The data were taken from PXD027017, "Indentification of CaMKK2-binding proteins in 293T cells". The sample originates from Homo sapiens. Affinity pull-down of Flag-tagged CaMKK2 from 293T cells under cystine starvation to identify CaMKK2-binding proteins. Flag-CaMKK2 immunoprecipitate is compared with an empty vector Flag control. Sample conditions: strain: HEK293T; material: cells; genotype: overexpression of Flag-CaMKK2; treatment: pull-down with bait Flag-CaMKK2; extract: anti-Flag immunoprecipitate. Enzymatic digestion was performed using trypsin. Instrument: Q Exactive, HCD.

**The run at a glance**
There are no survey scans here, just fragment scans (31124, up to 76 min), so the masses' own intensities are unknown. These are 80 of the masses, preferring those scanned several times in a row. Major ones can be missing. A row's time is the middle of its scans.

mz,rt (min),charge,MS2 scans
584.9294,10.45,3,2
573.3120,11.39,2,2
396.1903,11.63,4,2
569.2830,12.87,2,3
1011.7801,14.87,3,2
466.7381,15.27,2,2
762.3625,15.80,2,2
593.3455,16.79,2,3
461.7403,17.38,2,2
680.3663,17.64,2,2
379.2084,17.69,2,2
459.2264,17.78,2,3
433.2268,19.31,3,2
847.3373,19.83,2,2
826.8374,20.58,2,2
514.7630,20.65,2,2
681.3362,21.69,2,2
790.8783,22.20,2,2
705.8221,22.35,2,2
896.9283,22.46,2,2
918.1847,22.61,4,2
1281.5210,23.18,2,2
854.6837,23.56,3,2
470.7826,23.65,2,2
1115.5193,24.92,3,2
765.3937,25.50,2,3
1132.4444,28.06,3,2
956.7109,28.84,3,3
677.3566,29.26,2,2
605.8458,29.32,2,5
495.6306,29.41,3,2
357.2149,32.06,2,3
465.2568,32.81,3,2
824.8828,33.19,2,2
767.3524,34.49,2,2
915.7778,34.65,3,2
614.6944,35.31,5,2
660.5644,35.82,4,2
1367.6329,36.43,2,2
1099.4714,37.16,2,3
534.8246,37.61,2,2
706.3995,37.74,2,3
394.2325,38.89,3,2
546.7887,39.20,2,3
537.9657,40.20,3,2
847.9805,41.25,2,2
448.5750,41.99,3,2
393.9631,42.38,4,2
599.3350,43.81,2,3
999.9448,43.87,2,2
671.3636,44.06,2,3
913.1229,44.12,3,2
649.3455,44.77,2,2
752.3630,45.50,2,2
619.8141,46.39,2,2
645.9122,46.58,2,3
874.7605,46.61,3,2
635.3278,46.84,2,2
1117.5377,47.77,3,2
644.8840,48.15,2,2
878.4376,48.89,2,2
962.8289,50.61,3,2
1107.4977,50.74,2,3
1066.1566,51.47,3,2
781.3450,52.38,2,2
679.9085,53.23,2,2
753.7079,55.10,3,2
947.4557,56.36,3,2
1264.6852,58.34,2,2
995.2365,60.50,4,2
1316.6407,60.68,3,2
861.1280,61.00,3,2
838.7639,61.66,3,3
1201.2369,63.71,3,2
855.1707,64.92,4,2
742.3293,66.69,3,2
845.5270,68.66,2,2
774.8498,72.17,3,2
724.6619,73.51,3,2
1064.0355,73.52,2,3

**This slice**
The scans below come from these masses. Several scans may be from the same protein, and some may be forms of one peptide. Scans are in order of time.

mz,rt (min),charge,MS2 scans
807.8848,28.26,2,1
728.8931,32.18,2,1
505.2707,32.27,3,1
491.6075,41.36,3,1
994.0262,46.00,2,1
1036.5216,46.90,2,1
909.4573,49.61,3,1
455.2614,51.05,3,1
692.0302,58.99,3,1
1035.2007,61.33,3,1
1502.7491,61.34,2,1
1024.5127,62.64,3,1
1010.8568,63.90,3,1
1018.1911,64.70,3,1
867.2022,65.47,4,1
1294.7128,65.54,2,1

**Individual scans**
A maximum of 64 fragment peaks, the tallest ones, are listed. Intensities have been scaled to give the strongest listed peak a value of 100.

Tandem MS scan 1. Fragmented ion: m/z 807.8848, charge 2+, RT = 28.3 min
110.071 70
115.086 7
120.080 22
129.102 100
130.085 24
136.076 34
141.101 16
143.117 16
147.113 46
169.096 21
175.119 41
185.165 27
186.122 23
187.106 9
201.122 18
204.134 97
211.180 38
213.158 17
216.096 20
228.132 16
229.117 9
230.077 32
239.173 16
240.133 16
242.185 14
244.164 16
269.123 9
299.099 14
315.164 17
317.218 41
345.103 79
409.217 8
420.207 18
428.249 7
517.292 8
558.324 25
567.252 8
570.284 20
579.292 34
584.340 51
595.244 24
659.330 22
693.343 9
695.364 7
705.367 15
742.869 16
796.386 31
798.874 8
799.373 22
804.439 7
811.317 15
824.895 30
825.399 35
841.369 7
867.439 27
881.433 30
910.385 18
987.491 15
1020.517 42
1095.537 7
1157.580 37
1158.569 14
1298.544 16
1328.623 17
Potential peptides:
1) DNDIHSEVSTAELGK - near certain
Fragment matches: 110.071: imm(H); 129.102: y1-H2O; 130.085: y1-NH3; 147.113: y1; 186.122: y2-H2O; 187.106: y2-NH3; 201.122: internal DI-CO; 204.134: y2; 229.117: internal DI; 230.077: b2; 317.218: y3; 345.103: b3; 428.249: y4-H2O; 517.292: y5; 567.252: a5; 570.284: y11-H2O++; 579.292: y11++; 595.244: b5; 693.343: y13++; 705.367: y7; 798.874: precursor-H2O++; 799.373: precursor-NH3++; 804.439: y8; 811.317: b7; 910.385: b8; 1020.517: y10; 1157.580: y11; 1298.544: b12

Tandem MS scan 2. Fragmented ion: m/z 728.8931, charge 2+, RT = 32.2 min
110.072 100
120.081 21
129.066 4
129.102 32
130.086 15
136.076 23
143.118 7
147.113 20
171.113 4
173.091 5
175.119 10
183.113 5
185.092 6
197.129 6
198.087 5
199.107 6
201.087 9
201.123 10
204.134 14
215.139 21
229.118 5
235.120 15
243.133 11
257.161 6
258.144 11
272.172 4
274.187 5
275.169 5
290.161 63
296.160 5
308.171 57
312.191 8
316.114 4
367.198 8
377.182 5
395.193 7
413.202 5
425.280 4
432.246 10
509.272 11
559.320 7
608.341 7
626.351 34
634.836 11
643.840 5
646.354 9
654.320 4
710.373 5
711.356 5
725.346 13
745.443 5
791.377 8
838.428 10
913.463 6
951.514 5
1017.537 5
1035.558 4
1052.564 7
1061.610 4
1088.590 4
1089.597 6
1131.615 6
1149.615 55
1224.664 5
Potential peptides:
1) GIHPTIISESFQK - near certain
Fragment matches: 110.072: imm(H); 120.081: imm(F); 129.102: y1-H2O; 130.086: y1-NH3; 143.118: a2; 147.113: y1; 171.113: b2; 183.113: internal IS-H2O; 197.129: internal TI-H2O; 199.107: internal PT; 201.123: internal IS; 215.139: internal TI; 235.120: internal HP; 257.161: y2-H2O; 258.144: y2-NH3; 275.169: y2; 290.161: b3-H2O; 308.171: b3; 312.191: internal PTI; 509.272: y4; 634.836: y11-H2O++; 643.840: y11++; 725.346: y6; 838.428: y7; 951.514: y8; 1017.537: b10-H2O; 1052.564: y9; 1149.615: y10

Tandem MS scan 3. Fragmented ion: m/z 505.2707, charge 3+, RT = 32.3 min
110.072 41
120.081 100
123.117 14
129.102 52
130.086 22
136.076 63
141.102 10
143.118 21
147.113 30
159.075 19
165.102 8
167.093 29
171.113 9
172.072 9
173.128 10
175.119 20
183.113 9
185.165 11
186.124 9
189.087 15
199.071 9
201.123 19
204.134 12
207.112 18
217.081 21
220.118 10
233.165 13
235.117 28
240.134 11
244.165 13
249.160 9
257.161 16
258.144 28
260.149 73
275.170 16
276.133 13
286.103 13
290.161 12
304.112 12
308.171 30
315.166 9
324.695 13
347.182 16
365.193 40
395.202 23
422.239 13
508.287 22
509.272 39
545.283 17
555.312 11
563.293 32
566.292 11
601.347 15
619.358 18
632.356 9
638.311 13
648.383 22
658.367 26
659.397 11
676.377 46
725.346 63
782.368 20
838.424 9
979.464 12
Relative to scan 2, this peptide measures about 57.02 Da heavier. The peaks in common include scan 2's b2, y1, y2, y4, y6 and y7. Shifted by that mass: scan 2's b3 to 365.193.
Potential peptides:
1) GIH[Carbamidomethyl]PTIISESFQK - toss-up
2) [Carbamidomethyl]-GIHPTIISESFQK - long shot
Fragment matches, assuming the first: 110.072: imm(H); 120.081: imm(F); 129.102: y1-H2O; 130.086: y1-NH3; 143.118: a2; 147.113: y1; 171.113: b2; 173.128: internal IS-CO; 183.113: internal IS-H2O; 189.087: internal SE-CO; 199.071: internal SE-H2O; 201.123: internal IS; 217.081: internal SE; 257.161: y2-H2O; 258.144: y2-NH3; 275.170: y2; 276.133: internal FQ; 286.103: internal SES-H2O; 304.112: internal SES; 308.171: internal IH[Carbamidomethyl]; 347.182: b3-H2O; 365.193: b3; 422.239: y3; 509.272: y4; 545.283: b5-H2O; 563.293: b5; 638.311: y5; 648.383: a6; 658.367: b6-H2O; 676.377: b6; 725.346: y6; 838.424: y7

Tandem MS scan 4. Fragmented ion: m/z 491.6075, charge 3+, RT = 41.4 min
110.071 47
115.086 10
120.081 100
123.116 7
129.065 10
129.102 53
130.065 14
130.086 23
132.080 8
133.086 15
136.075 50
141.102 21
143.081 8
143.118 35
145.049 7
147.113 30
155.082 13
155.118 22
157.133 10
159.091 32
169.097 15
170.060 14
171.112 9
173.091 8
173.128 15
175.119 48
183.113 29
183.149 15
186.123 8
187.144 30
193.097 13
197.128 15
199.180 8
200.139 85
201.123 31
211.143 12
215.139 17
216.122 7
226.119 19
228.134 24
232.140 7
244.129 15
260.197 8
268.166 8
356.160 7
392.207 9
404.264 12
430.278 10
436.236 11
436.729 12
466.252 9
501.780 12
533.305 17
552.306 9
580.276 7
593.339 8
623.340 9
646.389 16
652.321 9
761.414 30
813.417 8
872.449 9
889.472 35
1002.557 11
Potential peptides:
1) NLAATLQDIETKR - near certain
Fragment matches: 175.119: y1; 200.139: a2; 226.119: internal AAT-H2O; 228.134: b2; 244.129: internal AAT; 404.264: y3; 436.236: y7-H2O++; 436.729: y7-NH3++; 501.780: y8++; 533.305: y4; 552.306: y9++; 623.340: y11++; 646.389: y5; 761.414: y6; 872.449: y7-NH3; 889.472: y7; 1002.557: y8

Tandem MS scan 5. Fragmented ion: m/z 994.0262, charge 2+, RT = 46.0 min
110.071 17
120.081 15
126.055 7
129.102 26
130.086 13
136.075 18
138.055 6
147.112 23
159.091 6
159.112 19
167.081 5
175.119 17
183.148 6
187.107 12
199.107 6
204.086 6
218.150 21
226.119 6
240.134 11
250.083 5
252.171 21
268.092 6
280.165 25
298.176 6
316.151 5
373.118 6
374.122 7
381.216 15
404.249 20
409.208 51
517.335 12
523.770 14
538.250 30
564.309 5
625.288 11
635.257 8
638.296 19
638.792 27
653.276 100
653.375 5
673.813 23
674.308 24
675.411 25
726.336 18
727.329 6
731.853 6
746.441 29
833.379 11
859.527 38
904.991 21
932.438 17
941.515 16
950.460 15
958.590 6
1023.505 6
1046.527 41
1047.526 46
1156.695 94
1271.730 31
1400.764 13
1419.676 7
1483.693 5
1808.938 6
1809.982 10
Potential peptides: no peptide assigned

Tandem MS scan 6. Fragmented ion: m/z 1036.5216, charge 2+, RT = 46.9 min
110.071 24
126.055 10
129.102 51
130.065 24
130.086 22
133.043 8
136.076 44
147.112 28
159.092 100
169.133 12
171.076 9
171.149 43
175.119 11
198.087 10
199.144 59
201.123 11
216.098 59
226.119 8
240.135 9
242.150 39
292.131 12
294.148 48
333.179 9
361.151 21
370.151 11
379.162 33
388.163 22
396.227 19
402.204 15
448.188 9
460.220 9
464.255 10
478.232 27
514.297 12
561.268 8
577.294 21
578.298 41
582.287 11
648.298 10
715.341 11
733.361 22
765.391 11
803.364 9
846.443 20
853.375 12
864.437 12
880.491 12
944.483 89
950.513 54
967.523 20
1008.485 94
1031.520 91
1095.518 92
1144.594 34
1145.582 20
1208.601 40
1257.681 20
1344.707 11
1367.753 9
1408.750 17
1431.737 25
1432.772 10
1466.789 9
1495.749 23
Potential peptides:
1) VVSQYSSLLSPM[Oxidation]SVNAVM[Oxidation]K - near certain
Fragment matches: 129.102: y1-H2O; 130.086: y1-NH3; 136.076: imm(Y); 147.112: y1; 171.149: a2; 198.087: internal SQ-H2O; 199.144: b2; 201.123: internal SL; 216.098: internal SQ; 292.131: internal QY; 294.148: y2; 361.151: internal SQY-H2O; 379.162: internal SQY; 396.227: b4-H2O; 448.188: internal M[Oxidation]SVN; 464.255: y4; 478.232: internal VSQY; 514.297: y5-CH4SO; 561.268: y5-NH3; 577.294: b5; 578.298: y5; 846.443: b8-H2O; 944.483: y9-CH4SO; 1008.485: y9; 1031.520: y10-CH4SO; 1095.518: y10; 1144.594: b11-NH3; 1208.601: y11; 1257.681: y12-CH4SO; 1495.749: y14

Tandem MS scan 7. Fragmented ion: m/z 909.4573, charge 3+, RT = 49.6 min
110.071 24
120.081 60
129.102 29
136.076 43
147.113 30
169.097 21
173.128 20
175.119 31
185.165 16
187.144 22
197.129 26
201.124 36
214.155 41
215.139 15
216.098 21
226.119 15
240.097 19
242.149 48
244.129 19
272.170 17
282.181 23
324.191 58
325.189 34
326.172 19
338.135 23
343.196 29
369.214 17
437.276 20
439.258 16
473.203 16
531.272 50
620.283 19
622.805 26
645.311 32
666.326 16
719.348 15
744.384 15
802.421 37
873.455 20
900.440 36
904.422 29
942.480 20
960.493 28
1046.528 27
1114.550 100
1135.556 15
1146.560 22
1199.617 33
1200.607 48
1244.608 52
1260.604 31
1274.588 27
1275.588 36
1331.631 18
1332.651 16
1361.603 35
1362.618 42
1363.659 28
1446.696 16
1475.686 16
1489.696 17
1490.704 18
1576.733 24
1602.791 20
Potential peptides:
1) AATLSSDTSIQASEPLLDTHIVN[Deamidated]GER - long shot
2) AATLSSDTSIQASEPLLDTHIVNGER via the M+1 peak - long shot
Fragment matches, assuming the first: 110.071: imm(H); 175.119: y1; 226.119: b3-H2O; 244.129: b3; 531.272: b6; 1146.560: b12; 1362.618: b14

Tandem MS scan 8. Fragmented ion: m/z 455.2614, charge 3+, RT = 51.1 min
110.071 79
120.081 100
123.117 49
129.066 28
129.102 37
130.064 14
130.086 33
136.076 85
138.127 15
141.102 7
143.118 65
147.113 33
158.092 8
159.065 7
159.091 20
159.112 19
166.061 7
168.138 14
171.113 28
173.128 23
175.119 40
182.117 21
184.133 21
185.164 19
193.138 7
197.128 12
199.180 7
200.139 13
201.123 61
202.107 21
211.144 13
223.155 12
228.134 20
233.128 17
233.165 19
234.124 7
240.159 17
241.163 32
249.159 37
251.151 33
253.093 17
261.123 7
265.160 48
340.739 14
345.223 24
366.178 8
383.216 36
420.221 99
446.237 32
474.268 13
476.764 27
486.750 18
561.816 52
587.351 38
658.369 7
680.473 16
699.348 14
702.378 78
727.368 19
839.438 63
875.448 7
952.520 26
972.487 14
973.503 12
Potential peptides:
1) AGLGILHDIEGIR - near certain
Fragment matches: 110.071: imm(H); 129.066: b2; 158.092: y1-NH3; 175.119: y1; 228.134: internal GLG; 345.223: y3; 366.178: internal LHD; 420.221: y7++; 474.268: y4; 476.764: y8++; 561.816: y10++; 587.351: y5; 702.378: y6; 839.438: y7; 952.520: y8

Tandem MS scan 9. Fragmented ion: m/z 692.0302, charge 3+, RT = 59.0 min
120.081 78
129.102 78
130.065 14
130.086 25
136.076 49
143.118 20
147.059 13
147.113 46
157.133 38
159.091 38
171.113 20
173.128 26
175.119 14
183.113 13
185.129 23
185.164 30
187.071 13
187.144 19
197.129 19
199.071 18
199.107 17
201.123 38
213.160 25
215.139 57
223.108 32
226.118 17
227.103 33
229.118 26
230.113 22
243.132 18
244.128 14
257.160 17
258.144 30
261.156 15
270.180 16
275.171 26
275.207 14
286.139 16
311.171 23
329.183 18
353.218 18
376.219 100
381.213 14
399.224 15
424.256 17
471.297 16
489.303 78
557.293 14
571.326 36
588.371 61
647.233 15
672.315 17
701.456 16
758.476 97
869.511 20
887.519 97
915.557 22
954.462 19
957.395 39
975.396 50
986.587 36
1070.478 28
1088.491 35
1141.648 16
Potential peptides:
1) LGGTIDDC[Carbamidomethyl]E[Methyl]LVEGLVLTQK - likely
2) LGGTIDD[Methyl]C[Carbamidomethyl]ELVEGLVLTQK - long shot
Fragment matches, assuming the first: 129.102: y1-H2O; 130.086: y1-NH3; 143.118: a2; 147.113: y1; 171.113: b2; 185.164: internal LV-CO; 187.071: internal EG; 187.144: internal TI-CO; 197.129: internal TI-H2O; 201.123: internal ID-CO; 213.160: internal LV; 215.139: internal TI; 229.118: internal ID; 230.113: internal TQ; 257.160: y2-H2O; 258.144: y2-NH3; 270.180: internal GLV; 275.171: y2; 286.139: internal VEG; 311.171: b4-H2O; 329.183: b4; 376.219: y3; 399.224: internal LVEG; 424.256: b5-H2O; 471.297: y4-H2O; 489.303: y4; 557.293: b6; 588.371: y5; 672.315: b7; 701.456: y6; 758.476: y7; 869.511: y8-H2O; 887.519: y8; 957.395: b9-H2O; 986.587: y9; 1070.478: b10-H2O; 1088.491: b10

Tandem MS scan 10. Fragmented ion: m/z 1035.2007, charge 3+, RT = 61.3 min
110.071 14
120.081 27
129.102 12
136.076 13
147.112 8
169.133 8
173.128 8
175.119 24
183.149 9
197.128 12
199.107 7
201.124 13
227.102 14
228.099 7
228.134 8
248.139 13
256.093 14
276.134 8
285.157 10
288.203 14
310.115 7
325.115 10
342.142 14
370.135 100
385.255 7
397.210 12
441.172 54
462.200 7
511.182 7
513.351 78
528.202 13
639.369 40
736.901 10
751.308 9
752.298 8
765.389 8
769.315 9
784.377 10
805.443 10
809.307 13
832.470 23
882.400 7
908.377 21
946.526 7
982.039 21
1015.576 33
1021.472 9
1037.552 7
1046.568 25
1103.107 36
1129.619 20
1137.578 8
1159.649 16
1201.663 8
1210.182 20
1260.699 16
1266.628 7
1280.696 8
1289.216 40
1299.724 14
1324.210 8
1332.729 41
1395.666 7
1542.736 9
Potential peptides:
1) [Carbamidomethyl]-AFADAM[Oxidation]EVIPSTLAENAGLNPISTVTELR - long shot
Fragment matches: 120.081: imm(F); 175.119: y1; 248.139: a2; 276.134: b2; 288.203: y2; 462.200: b4; 805.443: y7; 809.307: b7; 908.377: b8; 1015.576: y9; 1021.472: b9; 1129.619: y10; 1299.724: y12

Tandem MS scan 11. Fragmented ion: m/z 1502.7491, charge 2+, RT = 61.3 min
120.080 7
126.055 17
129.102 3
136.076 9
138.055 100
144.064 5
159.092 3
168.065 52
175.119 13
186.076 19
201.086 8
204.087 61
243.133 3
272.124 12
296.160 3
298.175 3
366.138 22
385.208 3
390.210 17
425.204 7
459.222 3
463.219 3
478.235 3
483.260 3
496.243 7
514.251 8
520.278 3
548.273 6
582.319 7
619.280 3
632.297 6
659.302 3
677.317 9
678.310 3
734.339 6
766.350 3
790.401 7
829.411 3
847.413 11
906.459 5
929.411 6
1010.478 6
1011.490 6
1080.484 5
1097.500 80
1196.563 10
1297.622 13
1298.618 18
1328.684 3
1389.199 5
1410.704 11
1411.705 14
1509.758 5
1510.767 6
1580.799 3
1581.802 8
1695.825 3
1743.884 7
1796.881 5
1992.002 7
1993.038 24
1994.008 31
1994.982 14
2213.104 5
Potential peptides:
1) ETAEAYLGQPVKHAVITVPAYFNDSQR - very likely
Fragment matches: 120.080: imm(F); 136.076: imm(Y); 175.119: y1; 272.124: internal AEA; 298.175: internal TVP; 390.210: y3; 619.280: y5; 766.350: y6; 929.411: y7; 1080.484: y9-NH3; 1097.500: y9; 1196.563: y10; 1297.622: y11; 1298.618: y11 M+1; 1410.704: y12; 1411.705: y12 M+1; 1509.758: y13; 1510.767: y13 M+1; 1580.799: y14

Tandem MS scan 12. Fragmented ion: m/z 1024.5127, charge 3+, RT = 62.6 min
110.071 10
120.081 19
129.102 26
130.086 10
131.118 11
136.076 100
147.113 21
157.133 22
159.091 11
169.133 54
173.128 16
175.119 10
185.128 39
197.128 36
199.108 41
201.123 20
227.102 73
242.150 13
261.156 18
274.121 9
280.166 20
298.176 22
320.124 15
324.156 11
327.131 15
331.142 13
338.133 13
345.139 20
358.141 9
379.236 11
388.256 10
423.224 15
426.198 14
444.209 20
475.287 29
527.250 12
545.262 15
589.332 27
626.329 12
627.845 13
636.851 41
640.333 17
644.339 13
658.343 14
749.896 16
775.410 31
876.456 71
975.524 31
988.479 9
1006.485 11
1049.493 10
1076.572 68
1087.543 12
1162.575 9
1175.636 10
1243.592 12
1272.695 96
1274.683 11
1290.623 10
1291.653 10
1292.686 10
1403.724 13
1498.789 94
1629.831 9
Potential peptides:
1) LALC[Carbamidomethyl]GTVLDHLVGEETM[Oxidation]ADYLLYTLNK via the M+3 peak - toss-up
Fragment matches: 110.071: imm(H); 129.102: y1-H2O; 130.086: y1-NH3; 136.076: imm(Y); 147.113: y1; 157.133: a2; 185.128: b2; 261.156: y2; 475.287: y4; 1274.683: b12-H2O

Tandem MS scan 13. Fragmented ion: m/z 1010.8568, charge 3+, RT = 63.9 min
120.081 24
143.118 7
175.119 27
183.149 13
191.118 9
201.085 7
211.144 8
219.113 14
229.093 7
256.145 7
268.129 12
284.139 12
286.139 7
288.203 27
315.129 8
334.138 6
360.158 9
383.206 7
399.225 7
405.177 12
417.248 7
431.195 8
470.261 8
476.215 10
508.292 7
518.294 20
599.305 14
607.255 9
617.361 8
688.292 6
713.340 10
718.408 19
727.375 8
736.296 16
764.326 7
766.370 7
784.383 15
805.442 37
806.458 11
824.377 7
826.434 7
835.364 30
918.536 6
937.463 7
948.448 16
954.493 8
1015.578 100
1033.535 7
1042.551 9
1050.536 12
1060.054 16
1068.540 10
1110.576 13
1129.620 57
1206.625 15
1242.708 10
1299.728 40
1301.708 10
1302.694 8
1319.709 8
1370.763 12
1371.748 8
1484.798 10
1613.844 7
Potential peptides:
1) AFADAMEVIPSTLAENAGLNPISTVTELR - near certain
Fragment matches: 120.081: imm(F); 175.119: y1; 183.149: internal IP-CO; 191.118: a2; 211.144: internal IP; 219.113: b2; 268.129: internal PST-H2O; 286.139: internal PST; 288.203: y2; 315.129: internal AEN; 334.138: internal FAD; 360.158: internal MEV; 399.225: internal IPST; 405.177: b4; 417.248: y3; 431.195: internal AMEV; 470.261: internal PSTLA; 476.215: b5; 508.292: y9++; 518.294: y4; 599.305: internal PSTLAE; 607.255: b6; 617.361: y5; 718.408: y6; 736.296: b7; 805.442: y7; 835.364: b8; 948.448: b9; 1015.578: y9; 1033.535: y20-NH3++; 1129.620: y10; 1242.708: y11; 1299.728: y12; 1370.763: y13; 1484.798: y14; 1613.844: y15

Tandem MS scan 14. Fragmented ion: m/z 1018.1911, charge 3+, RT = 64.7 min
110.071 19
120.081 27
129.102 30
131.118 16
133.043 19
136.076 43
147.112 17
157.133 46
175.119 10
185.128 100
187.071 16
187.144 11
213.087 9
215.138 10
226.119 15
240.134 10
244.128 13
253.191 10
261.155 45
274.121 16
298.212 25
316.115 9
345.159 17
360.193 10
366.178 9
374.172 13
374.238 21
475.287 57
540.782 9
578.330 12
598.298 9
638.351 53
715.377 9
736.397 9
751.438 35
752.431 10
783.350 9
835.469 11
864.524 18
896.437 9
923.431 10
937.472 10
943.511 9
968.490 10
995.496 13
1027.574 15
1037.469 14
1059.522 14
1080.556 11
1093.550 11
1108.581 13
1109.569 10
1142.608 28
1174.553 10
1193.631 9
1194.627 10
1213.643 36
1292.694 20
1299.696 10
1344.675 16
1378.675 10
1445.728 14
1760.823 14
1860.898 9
Potential peptides:
1) LALC[Carbamidomethyl]GTVLDHLVGEETMADYLLYTLNK - very likely
Fragment matches: 110.071: imm(H); 129.102: y1-H2O; 133.043: imm(C(cam)); 136.076: imm(Y); 147.112: y1; 157.133: a2; 185.128: b2; 187.071: internal GE; 187.144: internal TL-CO; 215.138: internal TL; 244.128: y2-NH3; 261.155: y2; 274.121: internal LC[Carbamidomethyl]; 298.212: b3; 316.115: internal GEE; 345.159: internal ALC[Carbamidomethyl]; 366.178: internal LDH; 374.238: y3; 475.287: y4; 540.782: b10++; 598.298: b6-H2O; 638.351: y5; 715.377: b7; 751.438: y6; 864.524: y7; 1027.574: y8; 1080.556: b10; 1142.608: y9; 1193.631: b11; 1194.627: b11 M+1; 1213.643: y10; 1292.694: b12; 1344.675: y11; 1445.728: y12; 1760.823: y15

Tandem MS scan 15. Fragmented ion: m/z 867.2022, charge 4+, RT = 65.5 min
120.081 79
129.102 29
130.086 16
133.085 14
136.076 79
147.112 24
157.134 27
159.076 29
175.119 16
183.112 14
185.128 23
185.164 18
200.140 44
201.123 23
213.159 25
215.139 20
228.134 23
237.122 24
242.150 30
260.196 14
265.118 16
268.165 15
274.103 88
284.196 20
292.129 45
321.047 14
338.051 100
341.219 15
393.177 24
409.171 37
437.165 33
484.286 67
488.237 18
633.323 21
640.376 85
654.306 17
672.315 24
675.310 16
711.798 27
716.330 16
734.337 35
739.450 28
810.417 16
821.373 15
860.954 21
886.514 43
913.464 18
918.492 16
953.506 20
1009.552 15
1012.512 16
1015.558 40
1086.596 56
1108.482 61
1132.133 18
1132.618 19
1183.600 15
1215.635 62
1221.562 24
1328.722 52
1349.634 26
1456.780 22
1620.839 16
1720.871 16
Potential peptides:
1) TGDYPSLSATDIQVLALTYQLEAEFVGVSHLK - near certain
Fragment matches: 120.081: imm(F); 129.102: y1-H2O; 130.086: y1-NH3; 136.076: imm(Y); 147.112: y1; 157.134: internal LA-CO; 159.076: b2; 183.112: internal SL-H2O; 185.128: internal LA; 185.164: internal VL-CO; 200.140: internal QV-CO; 201.123: internal SL; 213.159: internal VL; 215.139: internal LT; 228.134: internal QV; 237.122: internal TY-CO; 242.150: internal IQ; 260.196: y2; 265.118: internal TY; 274.103: b3; 284.196: internal VLA; 292.129: internal YQ; 341.219: internal IQV; 393.177: internal TYQ; 409.171: a4; 437.165: b4; 484.286: y4; 640.376: y6; 716.330: b7-H2O; 734.337: b7; 739.450: y7; 810.417: y14++; 821.373: b8; 860.954: y15++; 886.514: y8; 1009.552: y18++; 1015.558: y9; 1086.596: y10; 1108.482: b11; 1215.635: y11; 1221.562: b12; 1328.722: y12; 1349.634: b13; 1456.780: y13; 1720.871: y15

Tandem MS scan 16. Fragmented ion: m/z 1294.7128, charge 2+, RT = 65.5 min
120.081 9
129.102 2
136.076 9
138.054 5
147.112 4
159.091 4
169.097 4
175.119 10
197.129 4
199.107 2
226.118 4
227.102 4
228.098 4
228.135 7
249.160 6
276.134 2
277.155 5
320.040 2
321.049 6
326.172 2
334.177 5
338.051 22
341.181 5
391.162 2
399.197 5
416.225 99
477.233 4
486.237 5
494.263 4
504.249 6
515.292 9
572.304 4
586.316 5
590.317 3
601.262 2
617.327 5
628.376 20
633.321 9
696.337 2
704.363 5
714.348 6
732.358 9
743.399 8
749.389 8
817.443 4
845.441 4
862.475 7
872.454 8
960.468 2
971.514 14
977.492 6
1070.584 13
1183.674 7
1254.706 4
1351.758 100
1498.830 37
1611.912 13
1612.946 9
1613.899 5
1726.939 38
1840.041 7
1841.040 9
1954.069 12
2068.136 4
Potential peptides:
1) LYGSTLNIDLFPALVVEDLVPGSR - very likely
Fragment matches: 120.081: imm(F); 136.076: imm(Y); 169.097: internal PA; 175.119: y1; 197.129: internal VP; 228.135: internal LN; 249.160: a2; 277.155: b2; 334.177: b3; 341.181: internal VPGS; 399.197: y4-NH3; 416.225: y4; 504.249: b5-H2O; 515.292: y5; 617.327: b6-H2O; 628.376: y6; 732.358: b7-NH3; 743.399: y7; 749.389: b7; 845.441: b8-NH3; 862.475: b8; 872.454: y8; 960.468: b9-NH3; 971.514: y9; 977.492: b9; 1070.584: y10; 1183.674: y11; 1254.706: y12; 1351.758: y13; 1498.830: y14; 1611.912: y15; 1726.939: y16; 1840.041: y17; 1841.040: y17 M+1; 1954.069: y18

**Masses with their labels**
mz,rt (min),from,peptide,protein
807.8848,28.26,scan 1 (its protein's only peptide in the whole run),DNDIHSEVSTAELGK,FGD4 (rests on one peptide)
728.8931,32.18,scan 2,GIHPTIISESFQK,CCT4
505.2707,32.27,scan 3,GIH[Carbamidomethyl]PTIISESFQK (uncertain),"CCT4, if the peptide is right"
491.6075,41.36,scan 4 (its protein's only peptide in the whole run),NLAATLQDIETKR,PHLDB1 (rests on one peptide)
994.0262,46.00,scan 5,unassigned,-
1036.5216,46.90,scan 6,VVSQYSSLLSPM[Oxidation]SVNAVM[Oxidation]K,CCT4
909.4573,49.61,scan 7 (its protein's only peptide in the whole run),AATLSSDTSIQASEPLLDTHIVN[Deamidated]GER (only a guess),"FGD4, if the peptide is right (rests on one peptide)"
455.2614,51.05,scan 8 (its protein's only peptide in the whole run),AGLGILHDIEGIR,OSGEPL1 (rests on one peptide)
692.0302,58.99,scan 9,LGGTIDDC[Carbamidomethyl]E[Methyl]LVEGLVLTQK (site uncertain),CCT4
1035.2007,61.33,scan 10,[Carbamidomethyl]-AFADAM[Oxidation]EVIPSTLAENAGLNPISTVTELR (only a guess),"CCT4, if the peptide is right"
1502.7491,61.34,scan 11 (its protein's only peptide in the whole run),ETAEAYLGQPVKHAVITVPAYFNDSQR,HSPA6 (rests on one peptide)
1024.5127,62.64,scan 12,LALC[Carbamidomethyl]GTVLDHLVGEETM[Oxidation]ADYLLYTLNK via the M+3 peak (uncertain),"MTG1, if the peptide is right"
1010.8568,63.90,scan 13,AFADAMEVIPSTLAENAGLNPISTVTELR,CCT4
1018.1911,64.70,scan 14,LALC[Carbamidomethyl]GTVLDHLVGEETMADYLLYTLNK,MTG1
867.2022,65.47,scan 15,TGDYPSLSATDIQVLALTYQLEAEFVGVSHLK,NOB1
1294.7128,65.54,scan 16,LYGSTLNIDLFPALVVEDLVPGSR,PXDN

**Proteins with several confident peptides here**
- Scans 2, 6, 9 and 13: 4 peptides of T-complex protein 1 subunit delta (CCT4, P50991). These scans cover residues 127-139, 175-193, 214-232 and 453-481 of its 539 residues. Scans 3 and 10 may belong here too.